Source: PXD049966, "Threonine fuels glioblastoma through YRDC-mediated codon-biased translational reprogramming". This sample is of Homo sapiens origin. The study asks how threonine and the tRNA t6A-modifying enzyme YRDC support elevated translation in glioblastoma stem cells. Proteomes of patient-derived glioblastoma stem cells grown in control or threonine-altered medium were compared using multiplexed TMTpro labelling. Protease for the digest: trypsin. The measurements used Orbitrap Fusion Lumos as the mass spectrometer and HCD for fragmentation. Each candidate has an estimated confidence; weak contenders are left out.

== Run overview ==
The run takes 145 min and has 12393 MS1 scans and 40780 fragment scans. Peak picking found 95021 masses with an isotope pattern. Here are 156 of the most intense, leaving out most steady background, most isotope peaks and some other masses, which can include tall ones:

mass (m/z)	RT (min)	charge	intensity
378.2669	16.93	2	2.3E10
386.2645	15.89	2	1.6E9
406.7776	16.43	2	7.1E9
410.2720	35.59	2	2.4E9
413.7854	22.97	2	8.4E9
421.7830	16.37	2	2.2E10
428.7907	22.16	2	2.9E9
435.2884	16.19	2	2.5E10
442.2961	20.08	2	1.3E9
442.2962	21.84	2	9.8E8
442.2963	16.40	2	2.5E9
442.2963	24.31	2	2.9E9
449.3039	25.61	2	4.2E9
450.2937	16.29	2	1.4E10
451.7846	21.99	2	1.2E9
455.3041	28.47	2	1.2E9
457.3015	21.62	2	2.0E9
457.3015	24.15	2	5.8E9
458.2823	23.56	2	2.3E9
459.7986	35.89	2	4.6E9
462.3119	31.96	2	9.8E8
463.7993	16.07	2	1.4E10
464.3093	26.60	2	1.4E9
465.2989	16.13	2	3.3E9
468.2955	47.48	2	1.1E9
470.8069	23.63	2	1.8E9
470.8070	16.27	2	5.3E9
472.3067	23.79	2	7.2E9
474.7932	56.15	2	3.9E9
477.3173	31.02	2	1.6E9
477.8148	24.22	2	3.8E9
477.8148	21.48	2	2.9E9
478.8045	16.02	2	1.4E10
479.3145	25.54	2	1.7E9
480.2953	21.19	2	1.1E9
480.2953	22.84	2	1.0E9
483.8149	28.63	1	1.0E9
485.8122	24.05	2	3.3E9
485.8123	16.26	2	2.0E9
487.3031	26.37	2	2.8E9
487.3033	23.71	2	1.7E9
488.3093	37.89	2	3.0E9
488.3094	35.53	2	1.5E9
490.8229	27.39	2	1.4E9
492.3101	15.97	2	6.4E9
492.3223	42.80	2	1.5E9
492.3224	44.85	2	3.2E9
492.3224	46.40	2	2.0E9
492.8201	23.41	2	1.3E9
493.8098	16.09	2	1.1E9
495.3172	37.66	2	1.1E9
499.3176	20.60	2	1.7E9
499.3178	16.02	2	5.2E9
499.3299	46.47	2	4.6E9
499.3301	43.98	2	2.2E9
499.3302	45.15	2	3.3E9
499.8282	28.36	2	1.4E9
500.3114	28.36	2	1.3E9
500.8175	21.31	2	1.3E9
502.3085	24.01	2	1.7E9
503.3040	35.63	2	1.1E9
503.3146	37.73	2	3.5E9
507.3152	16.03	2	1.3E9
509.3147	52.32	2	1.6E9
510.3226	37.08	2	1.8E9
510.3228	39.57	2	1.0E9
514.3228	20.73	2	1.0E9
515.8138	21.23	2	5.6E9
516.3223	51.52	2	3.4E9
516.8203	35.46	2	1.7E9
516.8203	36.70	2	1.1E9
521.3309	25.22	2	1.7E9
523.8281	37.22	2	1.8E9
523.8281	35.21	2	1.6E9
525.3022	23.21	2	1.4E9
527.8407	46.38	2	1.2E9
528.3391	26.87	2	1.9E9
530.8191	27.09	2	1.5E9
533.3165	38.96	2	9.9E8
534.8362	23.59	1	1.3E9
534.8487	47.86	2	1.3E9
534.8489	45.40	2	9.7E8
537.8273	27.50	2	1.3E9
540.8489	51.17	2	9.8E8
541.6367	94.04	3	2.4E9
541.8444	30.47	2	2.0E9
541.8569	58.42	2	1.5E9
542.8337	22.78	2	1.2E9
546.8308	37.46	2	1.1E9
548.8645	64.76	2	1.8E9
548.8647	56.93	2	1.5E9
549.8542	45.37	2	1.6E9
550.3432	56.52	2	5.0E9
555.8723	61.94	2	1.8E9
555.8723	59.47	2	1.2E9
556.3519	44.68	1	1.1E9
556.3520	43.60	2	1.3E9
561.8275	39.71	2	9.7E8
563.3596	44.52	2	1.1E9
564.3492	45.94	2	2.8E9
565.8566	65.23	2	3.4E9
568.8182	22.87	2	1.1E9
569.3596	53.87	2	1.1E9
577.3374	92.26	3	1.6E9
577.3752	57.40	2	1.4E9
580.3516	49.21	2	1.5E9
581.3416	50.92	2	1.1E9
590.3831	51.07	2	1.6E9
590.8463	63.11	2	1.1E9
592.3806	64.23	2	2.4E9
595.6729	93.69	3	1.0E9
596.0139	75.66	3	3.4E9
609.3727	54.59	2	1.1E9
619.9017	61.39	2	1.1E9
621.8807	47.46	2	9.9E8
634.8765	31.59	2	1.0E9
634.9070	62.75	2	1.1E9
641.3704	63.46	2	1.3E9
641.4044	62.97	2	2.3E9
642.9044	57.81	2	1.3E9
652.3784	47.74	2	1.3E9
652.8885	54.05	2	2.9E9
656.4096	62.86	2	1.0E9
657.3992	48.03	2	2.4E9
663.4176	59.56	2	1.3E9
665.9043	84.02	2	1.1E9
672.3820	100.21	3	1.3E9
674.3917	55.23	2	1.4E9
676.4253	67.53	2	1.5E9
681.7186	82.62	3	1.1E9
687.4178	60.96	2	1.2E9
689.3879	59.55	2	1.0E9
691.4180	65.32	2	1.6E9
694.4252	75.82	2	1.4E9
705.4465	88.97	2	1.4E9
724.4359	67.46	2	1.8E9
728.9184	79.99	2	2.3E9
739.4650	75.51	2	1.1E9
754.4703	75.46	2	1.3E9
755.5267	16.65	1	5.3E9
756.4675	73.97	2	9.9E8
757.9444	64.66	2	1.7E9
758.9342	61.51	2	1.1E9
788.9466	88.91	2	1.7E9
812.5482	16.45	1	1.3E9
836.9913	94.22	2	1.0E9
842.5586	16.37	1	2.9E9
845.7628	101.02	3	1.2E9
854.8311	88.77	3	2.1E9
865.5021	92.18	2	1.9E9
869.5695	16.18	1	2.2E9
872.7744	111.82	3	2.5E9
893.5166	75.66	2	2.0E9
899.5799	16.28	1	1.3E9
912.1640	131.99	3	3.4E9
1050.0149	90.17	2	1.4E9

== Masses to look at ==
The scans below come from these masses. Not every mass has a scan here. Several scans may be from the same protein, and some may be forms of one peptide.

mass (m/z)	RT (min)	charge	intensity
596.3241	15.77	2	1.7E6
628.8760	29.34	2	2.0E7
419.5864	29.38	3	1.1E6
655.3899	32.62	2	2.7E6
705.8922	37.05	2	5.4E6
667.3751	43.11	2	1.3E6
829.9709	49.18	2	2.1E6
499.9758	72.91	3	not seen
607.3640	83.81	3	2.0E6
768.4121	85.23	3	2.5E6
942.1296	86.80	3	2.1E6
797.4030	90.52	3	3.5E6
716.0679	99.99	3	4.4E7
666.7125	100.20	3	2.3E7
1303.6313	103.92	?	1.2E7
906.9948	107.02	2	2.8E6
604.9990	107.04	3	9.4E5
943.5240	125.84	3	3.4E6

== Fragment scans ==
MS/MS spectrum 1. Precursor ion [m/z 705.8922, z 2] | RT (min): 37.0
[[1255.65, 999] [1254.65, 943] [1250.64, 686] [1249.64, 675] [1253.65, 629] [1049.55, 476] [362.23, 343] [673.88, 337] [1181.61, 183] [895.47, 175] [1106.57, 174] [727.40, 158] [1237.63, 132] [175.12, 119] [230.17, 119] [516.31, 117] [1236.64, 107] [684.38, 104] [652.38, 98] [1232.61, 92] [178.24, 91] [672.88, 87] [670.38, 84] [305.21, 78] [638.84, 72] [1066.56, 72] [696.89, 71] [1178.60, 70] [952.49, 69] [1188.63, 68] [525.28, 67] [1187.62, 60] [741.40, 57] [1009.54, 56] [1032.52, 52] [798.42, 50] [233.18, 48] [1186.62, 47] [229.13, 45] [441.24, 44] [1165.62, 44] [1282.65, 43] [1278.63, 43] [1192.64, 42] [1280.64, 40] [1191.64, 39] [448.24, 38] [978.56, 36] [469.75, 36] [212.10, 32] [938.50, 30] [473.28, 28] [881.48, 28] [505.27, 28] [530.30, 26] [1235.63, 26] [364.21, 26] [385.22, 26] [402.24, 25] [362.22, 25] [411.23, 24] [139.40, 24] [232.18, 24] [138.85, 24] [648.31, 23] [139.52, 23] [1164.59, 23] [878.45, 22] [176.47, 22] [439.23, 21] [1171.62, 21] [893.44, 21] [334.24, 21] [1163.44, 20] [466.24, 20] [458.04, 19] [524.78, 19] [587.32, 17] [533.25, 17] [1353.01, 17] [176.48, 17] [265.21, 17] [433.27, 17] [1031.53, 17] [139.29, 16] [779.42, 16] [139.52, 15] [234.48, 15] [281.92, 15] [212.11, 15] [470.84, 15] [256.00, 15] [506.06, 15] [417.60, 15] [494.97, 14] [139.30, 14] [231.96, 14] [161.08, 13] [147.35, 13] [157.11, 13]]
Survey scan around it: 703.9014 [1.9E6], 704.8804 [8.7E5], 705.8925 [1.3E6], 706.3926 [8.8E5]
Annotated peaks:
| m/z | ion |
|---|---|
| 1049.55 | y13 |
| 362.23 | b1 |
| 895.47 | y11 |
| 727.40 | b6 |
| 175.12 | y1 |
| 516.31 | b3 |
| 684.38 | y8 |
| 652.38 | b5-H2O |
| 670.38 | b5 |
| 305.21 | cleaved tag |
| 1066.56 | b11 |
| 696.89 | precursor-H2O++ |
| 952.49 | y12 |
| 525.28 | y13++ |
| 741.40 | y9 |
| 1009.54 | b10 |
| 1032.52 | y13-NH3 |
| 798.42 | y10 |
| 229.13 | y2-NH3 |
| 1165.62 | b12 |
| 448.24 | y11++ |
| 212.10 | int GPG |
| 938.50 | b9 |
| 473.28 | y5 |
| 881.48 | b8 |
| 530.30 | y6 |
| 385.22 | y4-NH3 |
| 402.24 | y4 |
| 878.45 | y11-NH3 |
| 439.23 | int PGGAGV |
| 334.24 | a1 |
| 587.32 | y7 |
| 157.11 | y1-H2O |
Assignment: (tmtpro)-GPGPGGPGGAGVAR
Confidence: very high
Competing matches: none close
From: Neurogranin (NRGN, Q92686)

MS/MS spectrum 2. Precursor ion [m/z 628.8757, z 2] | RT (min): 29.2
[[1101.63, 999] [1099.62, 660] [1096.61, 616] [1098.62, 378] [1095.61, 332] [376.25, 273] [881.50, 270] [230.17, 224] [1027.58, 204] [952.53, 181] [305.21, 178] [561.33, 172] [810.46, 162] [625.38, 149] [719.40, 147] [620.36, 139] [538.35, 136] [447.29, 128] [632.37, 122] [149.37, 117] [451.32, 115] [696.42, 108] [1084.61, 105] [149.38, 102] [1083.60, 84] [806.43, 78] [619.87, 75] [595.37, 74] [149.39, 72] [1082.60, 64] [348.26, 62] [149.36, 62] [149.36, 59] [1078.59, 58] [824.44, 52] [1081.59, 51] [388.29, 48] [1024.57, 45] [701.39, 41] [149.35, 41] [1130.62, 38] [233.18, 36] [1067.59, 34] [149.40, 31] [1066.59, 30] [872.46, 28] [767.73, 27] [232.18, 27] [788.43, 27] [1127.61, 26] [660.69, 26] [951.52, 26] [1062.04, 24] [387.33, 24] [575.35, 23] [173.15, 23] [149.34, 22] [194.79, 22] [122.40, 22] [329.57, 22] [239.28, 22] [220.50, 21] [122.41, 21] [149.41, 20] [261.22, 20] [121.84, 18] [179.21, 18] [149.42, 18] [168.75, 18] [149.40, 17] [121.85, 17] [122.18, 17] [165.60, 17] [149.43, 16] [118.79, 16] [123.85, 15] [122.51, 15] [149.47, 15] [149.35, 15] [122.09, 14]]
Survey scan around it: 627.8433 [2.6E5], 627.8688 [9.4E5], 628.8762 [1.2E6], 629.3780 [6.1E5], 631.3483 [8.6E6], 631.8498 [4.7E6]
Annotated peaks:
| m/z | ion |
|---|---|
| 376.25 | b1 |
| 881.50 | y6 |
| 305.21 | cleaved tag |
| 561.33 | b3 |
| 810.46 | y5 |
| 625.38 | y3 |
| 719.40 | b5 |
| 620.36 | precursor-NH3++ |
| 538.35 | y2 |
| 447.29 | b2 |
| 632.37 | b4 |
| 451.32 | y1 |
| 696.42 | y4 |
| 806.43 | b6 |
| 619.87 | precursor-H2O++ |
| 348.26 | a1 |
| 701.39 | b5-H2O |
| 788.43 | b6-H2O |
Assignment: (tmtpro)-AANASSK(tmtpro)
Confidence: very high
Competing matches: none close
From: Lethal(2) giant larvae protein homolog 1 (LLGL1, Q15334)

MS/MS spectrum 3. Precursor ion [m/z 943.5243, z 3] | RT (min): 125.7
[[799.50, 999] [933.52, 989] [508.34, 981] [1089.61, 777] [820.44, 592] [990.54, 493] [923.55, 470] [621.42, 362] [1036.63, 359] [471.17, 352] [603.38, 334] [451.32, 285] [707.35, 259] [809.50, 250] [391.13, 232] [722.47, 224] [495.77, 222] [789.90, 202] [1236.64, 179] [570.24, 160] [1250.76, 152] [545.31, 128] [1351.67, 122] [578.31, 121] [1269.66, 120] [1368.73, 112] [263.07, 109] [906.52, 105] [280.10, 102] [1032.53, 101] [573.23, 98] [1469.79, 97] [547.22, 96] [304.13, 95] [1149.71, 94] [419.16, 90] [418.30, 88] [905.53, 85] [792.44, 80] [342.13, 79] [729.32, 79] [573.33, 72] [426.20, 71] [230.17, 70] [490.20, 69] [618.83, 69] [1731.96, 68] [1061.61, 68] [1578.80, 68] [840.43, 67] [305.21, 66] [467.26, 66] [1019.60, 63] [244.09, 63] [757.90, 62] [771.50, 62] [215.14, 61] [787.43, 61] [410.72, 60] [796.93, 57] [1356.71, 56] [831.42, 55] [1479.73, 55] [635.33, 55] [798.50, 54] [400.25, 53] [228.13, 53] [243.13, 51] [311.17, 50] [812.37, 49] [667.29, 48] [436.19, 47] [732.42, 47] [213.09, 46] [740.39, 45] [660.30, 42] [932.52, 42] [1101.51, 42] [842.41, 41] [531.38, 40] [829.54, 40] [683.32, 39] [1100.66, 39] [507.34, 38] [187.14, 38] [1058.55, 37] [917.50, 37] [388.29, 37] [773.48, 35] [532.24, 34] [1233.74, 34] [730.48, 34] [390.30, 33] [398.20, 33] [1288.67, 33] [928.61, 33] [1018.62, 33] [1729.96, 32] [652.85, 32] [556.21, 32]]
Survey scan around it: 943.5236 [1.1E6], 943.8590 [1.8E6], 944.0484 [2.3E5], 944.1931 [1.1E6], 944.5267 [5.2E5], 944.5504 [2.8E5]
Annotated peaks:
| m/z | ion |
|---|---|
| 933.52 | b6 |
| 508.34 | y2 |
| 1089.61 | b8 |
| 820.44 | b5 |
| 990.54 | b7 |
| 923.55 | y6 |
| 621.42 | y3 |
| 1036.63 | y7 |
| 451.32 | y1 |
| 707.35 | b4 |
| 809.50 | y5 |
| 391.13 | int M(ox)DQ |
| 722.47 | y4 |
| 1236.64 | b9 |
| 1250.76 | y9 |
| 1351.67 | b10 |
| 578.31 | b3 |
| 263.07 | int M(ox)D |
| 906.52 | y6-NH3 |
| 304.13 | int GVM(ox) |
| 1149.71 | y8 |
| 419.16 | int GVM(ox)D |
| 905.53 | y6-H2O |
| 792.44 | a5 |
| 490.20 | int VM(ox)DQ |
| 1061.61 | y17++ |
| 1578.80 | b12 |
| 305.21 | cleaved tag |
| 1019.60 | y7-NH3 |
| 244.09 | int DQ |
| 215.14 | int TI |
| 1479.73 | b11 |
| 228.13 | int QV |
| 243.13 | int EL |
| 187.14 | int TI-CO |
| 1233.74 | y9-NH3 |
| 1018.62 | y7-H2O |
Assignment: (tmtpro)-GTDELLGVM(ox)DQVTIINSTLGK(tmtpro)
Confidence: very high
Competing matches: none close
From: 2-amino-3-ketobutyrate coenzyme A ligase, mitochondrial (GCAT, O75600)

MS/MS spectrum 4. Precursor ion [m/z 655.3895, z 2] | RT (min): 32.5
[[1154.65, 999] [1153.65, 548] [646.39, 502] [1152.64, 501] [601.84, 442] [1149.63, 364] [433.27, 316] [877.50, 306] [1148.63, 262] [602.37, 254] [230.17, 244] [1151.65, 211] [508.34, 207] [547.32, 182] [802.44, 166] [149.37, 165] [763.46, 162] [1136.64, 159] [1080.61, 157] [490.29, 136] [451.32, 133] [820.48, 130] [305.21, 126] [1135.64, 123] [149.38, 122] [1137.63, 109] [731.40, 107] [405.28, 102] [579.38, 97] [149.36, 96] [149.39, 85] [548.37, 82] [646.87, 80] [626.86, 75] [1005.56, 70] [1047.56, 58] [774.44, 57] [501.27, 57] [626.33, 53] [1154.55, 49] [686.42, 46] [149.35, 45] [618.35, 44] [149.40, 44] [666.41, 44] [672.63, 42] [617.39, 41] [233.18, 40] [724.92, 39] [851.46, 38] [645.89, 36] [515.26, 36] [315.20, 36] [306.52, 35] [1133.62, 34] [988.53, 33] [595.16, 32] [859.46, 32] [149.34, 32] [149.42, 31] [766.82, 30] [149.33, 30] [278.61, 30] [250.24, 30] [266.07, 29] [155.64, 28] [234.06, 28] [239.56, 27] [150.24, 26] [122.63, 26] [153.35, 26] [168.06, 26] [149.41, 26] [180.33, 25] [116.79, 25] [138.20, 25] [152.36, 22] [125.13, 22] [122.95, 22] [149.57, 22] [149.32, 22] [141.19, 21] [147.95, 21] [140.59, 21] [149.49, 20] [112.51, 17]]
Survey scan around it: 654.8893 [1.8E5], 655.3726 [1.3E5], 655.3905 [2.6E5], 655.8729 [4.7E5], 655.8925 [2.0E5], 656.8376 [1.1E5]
Annotated peaks:
| m/z | ion |
|---|---|
| 646.39 | precursor-H2O++ |
| 433.27 | b1 |
| 877.50 | y7 |
| 508.34 | y2 |
| 547.32 | b3 |
| 802.44 | b6 |
| 763.46 | y5 |
| 490.29 | b2 |
| 451.32 | y1 |
| 820.48 | y6 |
| 305.21 | cleaved tag |
| 731.40 | b5 |
| 405.28 | a1 |
| 579.38 | y3 |
| 646.87 | precursor-NH3++ |
| 774.44 | a6 |
| 666.41 | y4 |
| 859.46 | b7 |
Assignment: (tmtpro)-QGGPSAGK(tmtpro)
Confidence: very high
Competing matches: none close
From: E3 ubiquitin-protein ligase MYCBP2 (MYCBP2, O75592)

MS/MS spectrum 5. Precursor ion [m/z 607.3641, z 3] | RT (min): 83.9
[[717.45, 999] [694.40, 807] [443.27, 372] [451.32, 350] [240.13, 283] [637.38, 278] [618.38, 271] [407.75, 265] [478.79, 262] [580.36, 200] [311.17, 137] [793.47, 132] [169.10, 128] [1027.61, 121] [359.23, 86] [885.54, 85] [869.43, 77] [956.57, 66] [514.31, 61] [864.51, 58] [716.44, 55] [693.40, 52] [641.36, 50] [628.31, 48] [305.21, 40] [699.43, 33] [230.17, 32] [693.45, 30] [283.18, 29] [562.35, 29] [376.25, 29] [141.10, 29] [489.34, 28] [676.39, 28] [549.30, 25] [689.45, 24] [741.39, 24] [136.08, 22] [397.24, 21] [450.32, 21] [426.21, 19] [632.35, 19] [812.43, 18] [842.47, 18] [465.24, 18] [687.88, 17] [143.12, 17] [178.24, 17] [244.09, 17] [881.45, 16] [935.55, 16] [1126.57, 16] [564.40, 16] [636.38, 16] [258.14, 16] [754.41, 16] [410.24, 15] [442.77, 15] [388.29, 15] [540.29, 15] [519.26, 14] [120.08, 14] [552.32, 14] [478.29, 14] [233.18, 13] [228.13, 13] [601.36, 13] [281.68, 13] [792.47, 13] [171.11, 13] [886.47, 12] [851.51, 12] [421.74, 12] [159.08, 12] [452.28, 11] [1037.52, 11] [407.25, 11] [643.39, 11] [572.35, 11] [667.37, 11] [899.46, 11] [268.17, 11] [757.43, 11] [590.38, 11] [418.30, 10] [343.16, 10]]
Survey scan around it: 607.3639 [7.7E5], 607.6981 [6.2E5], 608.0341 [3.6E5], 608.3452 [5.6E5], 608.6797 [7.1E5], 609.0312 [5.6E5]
Annotated peaks:
| m/z | ion |
|---|---|
| 717.45 | b4 |
| 694.40 | y4 |
| 451.32 | y1 |
| 240.13 | int PAA |
| 637.38 | y3 |
| 618.38 | b3 |
| 580.36 | y2 |
| 311.17 | int PAAA |
| 793.47 | y5 |
| 169.10 | int PA |
| 1027.61 | b8 |
| 885.54 | b6 |
| 956.57 | b7 |
| 864.51 | y6 |
| 305.21 | cleaved tag |
| 699.43 | b4-H2O |
| 562.35 | y2-H2O |
| 376.25 | b1 |
| 141.10 | int PA-CO |
| 489.34 | b2 |
| 676.39 | y4-H2O |
| 689.45 | a4 |
| 397.24 | y5++ |
| 143.12 | int AV-CO |
| 244.09 | int GGE |
| 935.55 | y7 |
| 410.24 | int PAAAV |
| 552.32 | y9++ |
| 228.13 | int AVG |
| 601.36 | precursor-H2O+++ |
| 281.68 | y2-H2O++ |
| 171.11 | int AV |
| 268.17 | int VPA |
| 590.38 | a3 |
| 343.16 | int VGGE |
Assignment: (tmtpro)-ALEVPAAAVGGEK(tmtpro)
Confidence: very high
Competing matches: none close
From: Lethal(2) giant larvae protein homolog 1 (LLGL1, Q15334)

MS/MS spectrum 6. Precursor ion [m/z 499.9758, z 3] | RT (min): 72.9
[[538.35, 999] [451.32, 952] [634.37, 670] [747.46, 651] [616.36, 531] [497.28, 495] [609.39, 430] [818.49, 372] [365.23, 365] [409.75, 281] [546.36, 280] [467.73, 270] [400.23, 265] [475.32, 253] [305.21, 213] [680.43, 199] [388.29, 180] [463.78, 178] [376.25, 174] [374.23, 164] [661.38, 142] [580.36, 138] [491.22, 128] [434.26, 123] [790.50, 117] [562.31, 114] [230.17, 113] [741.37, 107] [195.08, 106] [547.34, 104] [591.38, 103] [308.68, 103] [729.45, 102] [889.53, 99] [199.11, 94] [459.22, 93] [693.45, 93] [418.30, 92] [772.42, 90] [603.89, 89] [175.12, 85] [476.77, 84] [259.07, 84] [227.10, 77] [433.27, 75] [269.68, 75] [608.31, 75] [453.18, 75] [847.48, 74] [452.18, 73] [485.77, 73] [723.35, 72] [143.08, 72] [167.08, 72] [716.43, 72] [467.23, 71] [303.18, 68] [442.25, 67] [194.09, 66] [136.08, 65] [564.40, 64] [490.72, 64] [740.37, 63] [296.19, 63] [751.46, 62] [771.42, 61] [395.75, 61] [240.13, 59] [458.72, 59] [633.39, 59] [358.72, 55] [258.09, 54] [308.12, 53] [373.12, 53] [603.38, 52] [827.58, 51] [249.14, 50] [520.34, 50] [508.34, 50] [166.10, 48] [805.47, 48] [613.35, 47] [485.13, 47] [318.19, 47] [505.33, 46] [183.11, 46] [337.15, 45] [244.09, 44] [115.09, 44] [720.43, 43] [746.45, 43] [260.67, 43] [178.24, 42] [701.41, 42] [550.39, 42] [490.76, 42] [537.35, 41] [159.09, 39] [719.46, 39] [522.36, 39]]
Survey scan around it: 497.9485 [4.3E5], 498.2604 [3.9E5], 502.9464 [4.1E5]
Annotated peaks:
| m/z | ion |
|---|---|
| 538.35 | y2 |
| 451.32 | y1 |
| 634.37 | b3 |
| 747.46 | b4 |
| 616.36 | b3-H2O |
| 609.39 | y3 |
| 818.49 | b5 |
| 305.21 | cleaved tag |
| 680.43 | y4 |
| 434.26 | b1 |
| 790.50 | a5 |
| 547.34 | b2 |
| 591.38 | y3-H2O |
| 729.45 | b4-H2O |
| 889.53 | b6 |
| 269.68 | y2++ |
| 143.08 | int AA |
| 296.19 | y3-H2O++ |
| 751.46 | y5 |
| 520.34 | y2-H2O |
| 115.09 | int AA-CO |
| 260.67 | y2-H2O++ |
| 719.46 | a4 |
Assignment: (tmtpro)-EISLAAASK(tmtpro)
Confidence: very high
Competing matches: none close
From: E3 ubiquitin-protein ligase MYCBP2 (MYCBP2, O75592)

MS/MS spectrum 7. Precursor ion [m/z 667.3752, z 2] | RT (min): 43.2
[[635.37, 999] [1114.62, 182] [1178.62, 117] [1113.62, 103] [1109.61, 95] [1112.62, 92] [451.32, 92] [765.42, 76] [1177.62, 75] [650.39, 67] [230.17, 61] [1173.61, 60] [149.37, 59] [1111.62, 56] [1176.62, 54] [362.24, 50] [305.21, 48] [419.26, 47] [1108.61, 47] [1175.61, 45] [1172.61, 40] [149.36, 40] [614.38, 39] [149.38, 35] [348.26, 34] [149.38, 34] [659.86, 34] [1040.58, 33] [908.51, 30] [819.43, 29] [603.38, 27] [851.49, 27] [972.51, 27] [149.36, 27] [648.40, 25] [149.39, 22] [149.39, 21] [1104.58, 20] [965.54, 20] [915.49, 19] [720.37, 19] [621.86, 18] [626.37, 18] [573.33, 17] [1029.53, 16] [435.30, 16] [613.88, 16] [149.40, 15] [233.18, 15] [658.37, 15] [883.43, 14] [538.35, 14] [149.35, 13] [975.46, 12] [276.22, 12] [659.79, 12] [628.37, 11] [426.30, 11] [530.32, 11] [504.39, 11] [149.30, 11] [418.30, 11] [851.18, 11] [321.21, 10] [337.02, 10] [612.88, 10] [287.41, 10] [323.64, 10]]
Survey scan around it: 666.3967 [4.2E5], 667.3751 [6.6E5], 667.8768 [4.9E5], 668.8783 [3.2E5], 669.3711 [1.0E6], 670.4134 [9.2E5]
Annotated peaks:
| m/z | ion |
|---|---|
| 635.37 | precursor-CH4SO++ |
| 451.32 | y1 |
| 362.24 | b1 |
| 305.21 | cleaved tag |
| 419.26 | b2 |
| 614.38 | y2 |
| 908.51 | y6-CH4SO |
| 819.43 | b6-CH4SO |
| 851.49 | y5-CH4SO |
| 972.51 | y6 |
| 915.49 | y5 |
| 720.37 | b5 |
| 573.33 | b4 |
| 658.37 | precursor-H2O++ |
| 883.43 | b6 |
Assignment: (tmtpro)-GGPGM(ox)YK(tmtpro)
Confidence: high
Competing matches: none close
From: E3 ubiquitin-protein ligase MYCBP2 (MYCBP2, O75592)

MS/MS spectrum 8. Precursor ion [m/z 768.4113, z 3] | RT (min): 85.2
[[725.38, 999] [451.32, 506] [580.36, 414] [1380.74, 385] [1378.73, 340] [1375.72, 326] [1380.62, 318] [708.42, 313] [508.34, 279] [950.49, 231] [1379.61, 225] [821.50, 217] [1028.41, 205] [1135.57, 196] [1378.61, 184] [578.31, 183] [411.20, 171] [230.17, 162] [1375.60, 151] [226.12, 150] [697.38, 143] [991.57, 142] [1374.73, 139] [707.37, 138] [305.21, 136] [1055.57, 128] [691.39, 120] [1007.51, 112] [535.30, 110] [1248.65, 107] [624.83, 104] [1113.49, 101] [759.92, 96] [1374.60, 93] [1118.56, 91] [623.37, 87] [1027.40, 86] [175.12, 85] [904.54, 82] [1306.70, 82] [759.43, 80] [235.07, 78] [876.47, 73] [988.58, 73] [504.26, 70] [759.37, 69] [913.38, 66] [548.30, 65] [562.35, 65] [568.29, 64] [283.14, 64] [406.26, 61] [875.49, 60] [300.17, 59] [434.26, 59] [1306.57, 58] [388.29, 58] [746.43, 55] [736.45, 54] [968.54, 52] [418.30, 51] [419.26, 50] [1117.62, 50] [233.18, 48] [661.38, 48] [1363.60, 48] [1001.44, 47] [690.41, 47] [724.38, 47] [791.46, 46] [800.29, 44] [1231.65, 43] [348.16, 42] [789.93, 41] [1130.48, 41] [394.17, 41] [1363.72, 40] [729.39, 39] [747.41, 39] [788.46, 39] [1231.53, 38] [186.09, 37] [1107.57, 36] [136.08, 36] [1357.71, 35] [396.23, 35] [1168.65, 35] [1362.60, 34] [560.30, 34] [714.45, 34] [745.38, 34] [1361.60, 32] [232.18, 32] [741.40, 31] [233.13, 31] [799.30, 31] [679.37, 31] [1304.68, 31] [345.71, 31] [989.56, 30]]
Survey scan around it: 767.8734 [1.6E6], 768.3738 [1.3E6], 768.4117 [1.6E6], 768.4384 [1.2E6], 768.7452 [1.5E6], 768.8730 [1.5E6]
Annotated peaks:
| m/z | ion |
|---|---|
| 725.38 | b4 |
| 451.32 | y1 |
| 580.36 | y2 |
| 708.42 | y3 |
| 950.49 | b6 |
| 821.50 | y4 |
| 1135.57 | b8 |
| 578.31 | b3 |
| 411.20 | int PQGQ |
| 697.38 | a4 |
| 991.57 | y6-CH4SO |
| 707.37 | b4-H2O |
| 305.21 | cleaved tag |
| 1055.57 | y6 |
| 691.39 | y3-NH3 |
| 1007.51 | b7 |
| 1248.65 | b9 |
| 904.54 | y5-CH4SO |
| 562.35 | y2-H2O |
| 283.14 | int PQG |
| 406.26 | a1 |
| 434.26 | b1 |
| 968.54 | y5 |
| 690.41 | y3-H2O |
| 348.16 | int LSM(ox) |
| 789.93 | y11++ |
| 1107.57 | a8 |
| 1168.65 | y7 |
| 560.30 | b3-H2O |
| 741.40 | y10++ |
| 345.71 | y3-H2O++ |
Assignment: (tmtpro)-EGSFPQGQLSM(ox)LQEK(tmtpro)
Confidence: very high
Competing matches: none close
From: Alpha-mannosidase 2 (MAN2A1, Q16706)
Looks chimeric with: (tmtpro)-NELSGALTGLTR [z=2] - y1 175.12, b2 548.30, b3 661.38, y8 788.46, y9 875.49, b6 876.47, y10 988.58, b7 989.56, y11 1117.62

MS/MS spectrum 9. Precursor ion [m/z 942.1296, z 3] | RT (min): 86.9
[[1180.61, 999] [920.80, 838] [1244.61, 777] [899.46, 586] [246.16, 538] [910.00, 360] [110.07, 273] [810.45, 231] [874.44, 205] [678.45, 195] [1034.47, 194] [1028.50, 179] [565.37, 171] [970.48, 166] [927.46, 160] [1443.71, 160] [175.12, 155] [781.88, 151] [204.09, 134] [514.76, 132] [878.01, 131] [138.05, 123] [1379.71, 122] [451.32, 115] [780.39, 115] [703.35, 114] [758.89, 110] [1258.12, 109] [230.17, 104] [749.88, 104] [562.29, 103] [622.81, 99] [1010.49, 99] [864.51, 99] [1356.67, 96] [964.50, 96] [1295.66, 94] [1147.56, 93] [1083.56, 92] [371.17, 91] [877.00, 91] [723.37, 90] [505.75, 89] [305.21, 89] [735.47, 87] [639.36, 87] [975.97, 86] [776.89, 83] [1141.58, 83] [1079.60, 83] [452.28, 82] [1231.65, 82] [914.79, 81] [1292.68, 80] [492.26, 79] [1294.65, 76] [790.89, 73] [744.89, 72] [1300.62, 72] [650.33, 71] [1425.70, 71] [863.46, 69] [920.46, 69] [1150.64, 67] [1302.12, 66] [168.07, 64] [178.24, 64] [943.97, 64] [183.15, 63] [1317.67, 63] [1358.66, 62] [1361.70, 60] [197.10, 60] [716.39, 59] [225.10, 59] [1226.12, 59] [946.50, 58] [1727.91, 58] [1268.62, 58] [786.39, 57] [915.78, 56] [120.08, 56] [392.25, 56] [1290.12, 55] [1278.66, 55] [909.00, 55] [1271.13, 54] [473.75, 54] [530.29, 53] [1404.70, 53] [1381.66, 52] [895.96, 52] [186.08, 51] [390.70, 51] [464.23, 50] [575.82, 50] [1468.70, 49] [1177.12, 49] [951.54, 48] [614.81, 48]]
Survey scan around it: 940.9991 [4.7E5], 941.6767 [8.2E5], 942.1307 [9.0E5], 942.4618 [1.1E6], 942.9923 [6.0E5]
Annotated peaks:
| m/z | ion |
|---|---|
| 1180.61 | y11-CH4SO |
| 920.80 | precursor-CH4SO+++ |
| 1244.61 | y11 |
| 899.46 | a6 |
| 246.16 | y2 |
| 110.07 | H immonium |
| 810.45 | y8-CH4SO |
| 874.44 | y8 |
| 1034.47 | y9 |
| 1028.50 | b7 |
| 970.48 | y9-CH4SO |
| 927.46 | b6 |
| 1443.71 | b12 |
| 175.12 | y1 |
| 781.88 | b13-H2O++ |
| 1379.71 | b12-CH4SO |
| 780.39 | b5 |
| 622.81 | y11++ |
| 1010.49 | b7-H2O |
| 1356.67 | b11 |
| 964.50 | b7-CH4SO |
| 1147.56 | y10 |
| 1083.56 | y10-CH4SO |
| 371.17 | int PIC(cam) |
| 723.37 | b4 |
| 305.21 | cleaved tag |
| 975.97 | b16++ |
| 1141.58 | b8 |
| 1292.68 | b11-CH4SO |
| 790.89 | b13++ |
| 1425.70 | b12-H2O |
| 863.46 | b6-CH4SO |
| 1317.67 | y12-CH4SO |
| 716.39 | b5-CH4SO |
| 120.08 | F immonium |
| 1290.12 | b22++ |
| 1404.70 | y13-CH4SO |
| 1381.66 | y12 |
| 895.96 | b15++ |
| 1468.70 | y13 |
Assignment: (tmtpro)-M(ox)EAAGFTISGASHPIC(cam)PVM(ox)LGDAR
Confidence: very high
Competing matches: none close
From: 2-amino-3-ketobutyrate coenzyme A ligase, mitochondrial (GCAT, O75600)

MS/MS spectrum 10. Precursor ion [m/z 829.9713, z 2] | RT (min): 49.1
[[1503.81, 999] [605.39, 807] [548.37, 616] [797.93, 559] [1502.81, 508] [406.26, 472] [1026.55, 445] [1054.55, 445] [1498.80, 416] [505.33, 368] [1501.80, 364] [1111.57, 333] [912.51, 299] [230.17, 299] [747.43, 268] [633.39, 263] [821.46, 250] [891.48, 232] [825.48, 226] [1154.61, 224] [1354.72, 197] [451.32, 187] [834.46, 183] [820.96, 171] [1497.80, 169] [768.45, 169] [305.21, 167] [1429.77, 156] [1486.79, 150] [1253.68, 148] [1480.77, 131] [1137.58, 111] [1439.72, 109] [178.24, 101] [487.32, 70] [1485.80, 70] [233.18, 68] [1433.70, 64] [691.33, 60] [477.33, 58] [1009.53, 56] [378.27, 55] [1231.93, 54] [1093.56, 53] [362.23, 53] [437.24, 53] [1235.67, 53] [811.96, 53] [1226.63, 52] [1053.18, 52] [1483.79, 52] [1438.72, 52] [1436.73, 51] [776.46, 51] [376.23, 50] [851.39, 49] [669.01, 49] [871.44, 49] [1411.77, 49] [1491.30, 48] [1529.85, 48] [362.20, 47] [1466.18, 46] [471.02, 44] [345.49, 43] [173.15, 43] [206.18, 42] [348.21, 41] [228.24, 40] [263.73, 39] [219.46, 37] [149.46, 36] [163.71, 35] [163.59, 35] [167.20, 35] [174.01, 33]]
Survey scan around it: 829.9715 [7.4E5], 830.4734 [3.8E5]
Annotated peaks:
| m/z | ion |
|---|---|
| 605.39 | y3 |
| 548.37 | y2 |
| 406.26 | b1 |
| 1026.55 | y7 |
| 1054.55 | b7 |
| 505.33 | b2 |
| 1111.57 | b8 |
| 912.51 | y6 |
| 747.43 | b4 |
| 633.39 | b3 |
| 821.46 | precursor-NH3++ |
| 891.48 | b6 |
| 825.48 | y5 |
| 1154.61 | y8 |
| 451.32 | y1 |
| 834.46 | b5 |
| 820.96 | precursor-H2O++ |
| 768.45 | y4 |
| 305.21 | cleaved tag |
| 1253.68 | y9 |
| 1137.58 | y8-NH3 |
| 487.32 | b2-H2O |
| 477.33 | a2 |
| 1009.53 | y7-NH3 |
| 378.27 | a1 |
| 1093.56 | b8-H2O |
| 1235.67 | y9-H2O |
Assignment: (tmtpro)-TVQNSGYGPK(tmtpro)
Confidence: very high
Competing matches: none close
From: E3 ubiquitin-protein ligase MYCBP2 (MYCBP2, O75592)

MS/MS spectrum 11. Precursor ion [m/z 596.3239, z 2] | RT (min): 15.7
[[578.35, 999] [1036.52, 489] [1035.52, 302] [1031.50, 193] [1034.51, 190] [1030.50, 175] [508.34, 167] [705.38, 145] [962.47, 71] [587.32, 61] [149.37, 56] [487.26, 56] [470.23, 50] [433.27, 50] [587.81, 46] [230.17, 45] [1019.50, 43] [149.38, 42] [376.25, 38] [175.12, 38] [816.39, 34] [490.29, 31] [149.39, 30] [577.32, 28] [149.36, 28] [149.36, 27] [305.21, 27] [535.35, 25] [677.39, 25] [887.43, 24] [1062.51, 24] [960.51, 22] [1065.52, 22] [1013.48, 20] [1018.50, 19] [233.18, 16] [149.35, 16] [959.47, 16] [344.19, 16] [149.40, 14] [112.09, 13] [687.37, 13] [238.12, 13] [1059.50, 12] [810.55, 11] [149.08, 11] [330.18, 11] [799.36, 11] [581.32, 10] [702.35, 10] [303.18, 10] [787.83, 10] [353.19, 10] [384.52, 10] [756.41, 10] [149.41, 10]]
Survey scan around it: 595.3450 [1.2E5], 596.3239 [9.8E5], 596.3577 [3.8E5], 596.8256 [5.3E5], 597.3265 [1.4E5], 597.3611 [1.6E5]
Annotated peaks:
| m/z | ion |
|---|---|
| 705.38 | b4 |
| 587.32 | precursor-H2O++ |
| 487.26 | y5 |
| 470.23 | y5-NH3 |
| 587.81 | precursor-NH3++ |
| 376.25 | b1 |
| 175.12 | y1 |
| 816.39 | y8 |
| 490.29 | b2 |
| 577.32 | b3 |
| 305.21 | cleaved tag |
| 677.39 | a4 |
| 960.51 | b7 |
| 112.09 | R-NH3 immonium |
| 687.37 | b4-H2O |
| 799.36 | y8-NH3 |
| 702.35 | y7 |
| 303.18 | y3 |
Assignment: (tmtpro)-ANSQPSAGR
Confidence: very high
Competing matches: none close
From: Replication protein A 32 kDa subunit (RPA2, P15927)

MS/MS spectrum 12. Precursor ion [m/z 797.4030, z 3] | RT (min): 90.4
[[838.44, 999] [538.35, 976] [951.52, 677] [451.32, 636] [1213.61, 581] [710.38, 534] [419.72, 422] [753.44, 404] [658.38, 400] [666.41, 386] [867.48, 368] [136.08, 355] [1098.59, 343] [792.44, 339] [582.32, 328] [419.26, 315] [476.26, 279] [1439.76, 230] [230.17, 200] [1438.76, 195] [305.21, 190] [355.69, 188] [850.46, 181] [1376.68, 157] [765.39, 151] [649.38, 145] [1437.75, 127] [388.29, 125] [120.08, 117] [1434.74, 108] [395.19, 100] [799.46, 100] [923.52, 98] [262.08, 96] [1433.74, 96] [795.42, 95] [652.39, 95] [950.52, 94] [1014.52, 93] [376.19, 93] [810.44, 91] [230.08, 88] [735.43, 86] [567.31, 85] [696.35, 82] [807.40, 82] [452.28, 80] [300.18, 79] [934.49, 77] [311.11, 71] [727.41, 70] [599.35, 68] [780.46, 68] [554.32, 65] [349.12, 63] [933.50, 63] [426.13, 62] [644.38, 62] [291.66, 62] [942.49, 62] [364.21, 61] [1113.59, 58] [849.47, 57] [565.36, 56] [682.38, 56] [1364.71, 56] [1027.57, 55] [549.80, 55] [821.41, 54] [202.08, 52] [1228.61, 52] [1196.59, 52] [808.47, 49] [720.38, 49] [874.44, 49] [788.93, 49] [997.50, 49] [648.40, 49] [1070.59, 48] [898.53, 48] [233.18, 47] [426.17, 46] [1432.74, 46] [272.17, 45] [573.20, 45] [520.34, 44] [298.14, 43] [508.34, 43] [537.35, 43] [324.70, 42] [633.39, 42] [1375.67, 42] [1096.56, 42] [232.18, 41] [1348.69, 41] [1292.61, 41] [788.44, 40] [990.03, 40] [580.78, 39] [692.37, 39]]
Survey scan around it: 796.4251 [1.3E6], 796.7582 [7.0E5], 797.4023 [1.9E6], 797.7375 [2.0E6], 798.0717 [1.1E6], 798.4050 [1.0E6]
Annotated peaks:
| m/z | ion |
|---|---|
| 838.44 | b4 |
| 538.35 | y2 |
| 951.52 | b5 |
| 451.32 | y1 |
| 1213.61 | b7 |
| 710.38 | b3 |
| 753.44 | y4 |
| 666.41 | y3 |
| 867.48 | y5 |
| 136.08 | Y immonium |
| 1098.59 | b6 |
| 582.32 | b2 |
| 419.26 | b1 |
| 305.21 | cleaved tag |
| 850.46 | y5-NH3 |
| 1376.68 | b8 |
| 649.38 | y3-NH3 |
| 120.08 | F immonium |
| 923.52 | a5 |
| 262.08 | int M(ox)N |
| 950.52 | y6-CH4SO |
| 1014.52 | y6 |
| 376.19 | int LFD |
| 810.44 | a4 |
| 735.43 | y4-H2O |
| 934.49 | b5-NH3 |
| 311.11 | int YM(ox) |
| 554.32 | a2 |
| 349.12 | int M(ox)NS |
| 426.13 | int DYM(ox) |
| 1113.59 | y7-CH4SO |
| 849.47 | y5-H2O |
| 682.38 | a3 |
| 821.41 | b4-NH3 |
| 202.08 | int NS |
| 1228.61 | y8-CH4SO |
| 1196.59 | b7-NH3 |
| 997.50 | y6-NH3 |
| 648.40 | y3-H2O |
| 1070.59 | a6 |
| 426.17 | int FDY |
| 573.20 | int FDYM(ox) |
| 520.34 | y2-H2O |
| 324.70 | y3-H2O++ |
| 1375.67 | y9-CH4SO |
| 1348.69 | a8 |
| 1292.61 | y8 |
| 580.78 | y7-NH3++ |
| 692.37 | b3-H2O |
Assignment: (tmtpro)-NYQQLFDYM(ox)NSQSK(tmtpro)
Confidence: very high
Competing matches: none close
From: Alpha-mannosidase 2 (MAN2A1, Q16706)

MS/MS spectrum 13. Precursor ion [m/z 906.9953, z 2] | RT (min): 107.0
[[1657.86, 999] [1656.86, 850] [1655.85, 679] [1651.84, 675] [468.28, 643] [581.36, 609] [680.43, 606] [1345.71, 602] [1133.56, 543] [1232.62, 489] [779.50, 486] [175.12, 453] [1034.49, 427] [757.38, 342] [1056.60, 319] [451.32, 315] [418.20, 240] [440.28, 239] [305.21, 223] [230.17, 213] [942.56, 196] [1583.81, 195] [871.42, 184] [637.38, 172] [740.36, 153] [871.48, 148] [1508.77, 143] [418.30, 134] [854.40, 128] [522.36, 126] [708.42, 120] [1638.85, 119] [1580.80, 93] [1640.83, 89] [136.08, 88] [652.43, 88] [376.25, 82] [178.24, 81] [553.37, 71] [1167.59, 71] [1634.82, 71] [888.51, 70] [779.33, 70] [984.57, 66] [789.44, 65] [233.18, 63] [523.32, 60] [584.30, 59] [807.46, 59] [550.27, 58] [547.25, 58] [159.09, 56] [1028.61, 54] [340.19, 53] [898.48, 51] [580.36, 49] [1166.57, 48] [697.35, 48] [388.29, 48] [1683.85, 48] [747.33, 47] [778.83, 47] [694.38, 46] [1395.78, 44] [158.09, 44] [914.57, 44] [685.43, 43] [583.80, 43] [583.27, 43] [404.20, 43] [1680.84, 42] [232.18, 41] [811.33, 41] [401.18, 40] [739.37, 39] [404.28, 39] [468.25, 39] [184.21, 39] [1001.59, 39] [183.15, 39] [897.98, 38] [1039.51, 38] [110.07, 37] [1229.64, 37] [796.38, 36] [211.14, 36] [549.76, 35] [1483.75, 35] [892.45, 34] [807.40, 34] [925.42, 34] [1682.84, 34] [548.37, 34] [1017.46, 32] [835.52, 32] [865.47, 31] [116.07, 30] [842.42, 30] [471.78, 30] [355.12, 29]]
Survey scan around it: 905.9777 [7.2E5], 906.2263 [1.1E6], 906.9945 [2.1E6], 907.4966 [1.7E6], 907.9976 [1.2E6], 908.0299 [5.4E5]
Annotated peaks:
| m/z | ion |
|---|---|
| 468.28 | b1 |
| 581.36 | b2 |
| 680.43 | b3 |
| 1345.71 | y11 |
| 1133.56 | y9 |
| 1232.62 | y10 |
| 779.50 | b4 |
| 175.12 | y1 |
| 1034.49 | y8 |
| 757.38 | y6 |
| 1056.60 | b6 |
| 418.20 | y3 |
| 440.28 | a1 |
| 305.21 | cleaved tag |
| 942.56 | b5 |
| 871.42 | y7 |
| 740.36 | y6-NH3 |
| 854.40 | y7-NH3 |
| 136.08 | Y immonium |
| 652.43 | a3 |
| 553.37 | a2 |
| 547.25 | y4 |
| 1028.61 | a6 |
| 340.19 | int PLE |
| 898.48 | precursor-NH3++ |
| 1395.78 | b9 |
| 158.09 | y1-NH3 |
| 914.57 | a5 |
| 583.27 | int PLEQD |
| 401.18 | y3-NH3 |
| 739.37 | y6-H2O |
| 468.25 | int PLEQ |
| 183.15 | int PL-CO |
| 897.98 | precursor-H2O++ |
| 211.14 | int PL |
| 1017.46 | y8-NH3 |
Assignment: (tmtpro)-YLVVYNPLEQDR
Confidence: very high
Competing matches: none close
From: Alpha-mannosidase 2 (MAN2A1, Q16706)

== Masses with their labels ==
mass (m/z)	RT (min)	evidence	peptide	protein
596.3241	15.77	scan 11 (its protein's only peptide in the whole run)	(tmtpro)-ANSQPSAGR	RPA2 (rests on one peptide)
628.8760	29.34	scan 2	(tmtpro)-AANASSK(tmtpro)	LLGL1
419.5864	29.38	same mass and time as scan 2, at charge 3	(tmtpro)-AANASSK(tmtpro)	LLGL1
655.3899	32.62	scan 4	(tmtpro)-QGGPSAGK(tmtpro)	MYCBP2
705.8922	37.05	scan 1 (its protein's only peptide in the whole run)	(tmtpro)-GPGPGGPGGAGVAR	NRGN (rests on one peptide)
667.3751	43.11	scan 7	(tmtpro)-GGPGM(ox)YK(tmtpro)	MYCBP2
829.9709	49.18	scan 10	(tmtpro)-TVQNSGYGPK(tmtpro)	MYCBP2
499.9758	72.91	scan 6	(tmtpro)-EISLAAASK(tmtpro)	MYCBP2
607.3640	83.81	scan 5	(tmtpro)-ALEVPAAAVGGEK(tmtpro)	LLGL1
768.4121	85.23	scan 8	(tmtpro)-EGSFPQGQLSM(ox)LQEK(tmtpro)	MAN2A1
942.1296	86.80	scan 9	(tmtpro)-M(ox)EAAGFTISGASHPIC(cam)PVM(ox)LGDAR	GCAT
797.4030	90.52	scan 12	(tmtpro)-NYQQLFDYM(ox)NSQSK(tmtpro)	MAN2A1
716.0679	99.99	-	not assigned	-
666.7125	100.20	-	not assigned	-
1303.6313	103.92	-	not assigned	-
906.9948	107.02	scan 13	(tmtpro)-YLVVYNPLEQDR	MAN2A1
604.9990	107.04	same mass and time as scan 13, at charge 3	(tmtpro)-YLVVYNPLEQDR	MAN2A1
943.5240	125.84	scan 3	(tmtpro)-GTDELLGVM(ox)DQVTIINSTLGK(tmtpro)	GCAT

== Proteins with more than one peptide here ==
- Scans 2 and 5: 2 peptides of Lethal(2) giant larvae protein homolog 1 (LLGL1, Q15334). These scans cover residues 678-684 and 756-768 of its 1064 residues.
- Scans 3 and 9: 2 peptides of 2-amino-3-ketobutyrate coenzyme A ligase, mitochondrial (GCAT, O75600). These scans cover residues 245-265 and 334-357 of its 419 residues.
- Scans 4, 6, 7 and 10: 4 peptides of E3 ubiquitin-protein ligase MYCBP2 (MYCBP2, O75592). These scans cover residues 165-173, 563-570, 2073-2082 and 2586-2592 of its 4678 residues.
- Scans 8, 12 and 13: 3 peptides of Alpha-mannosidase 2 (MAN2A1, Q16706). These scans cover residues 40-54, 441-454 and 649-660 of its 1144 residues.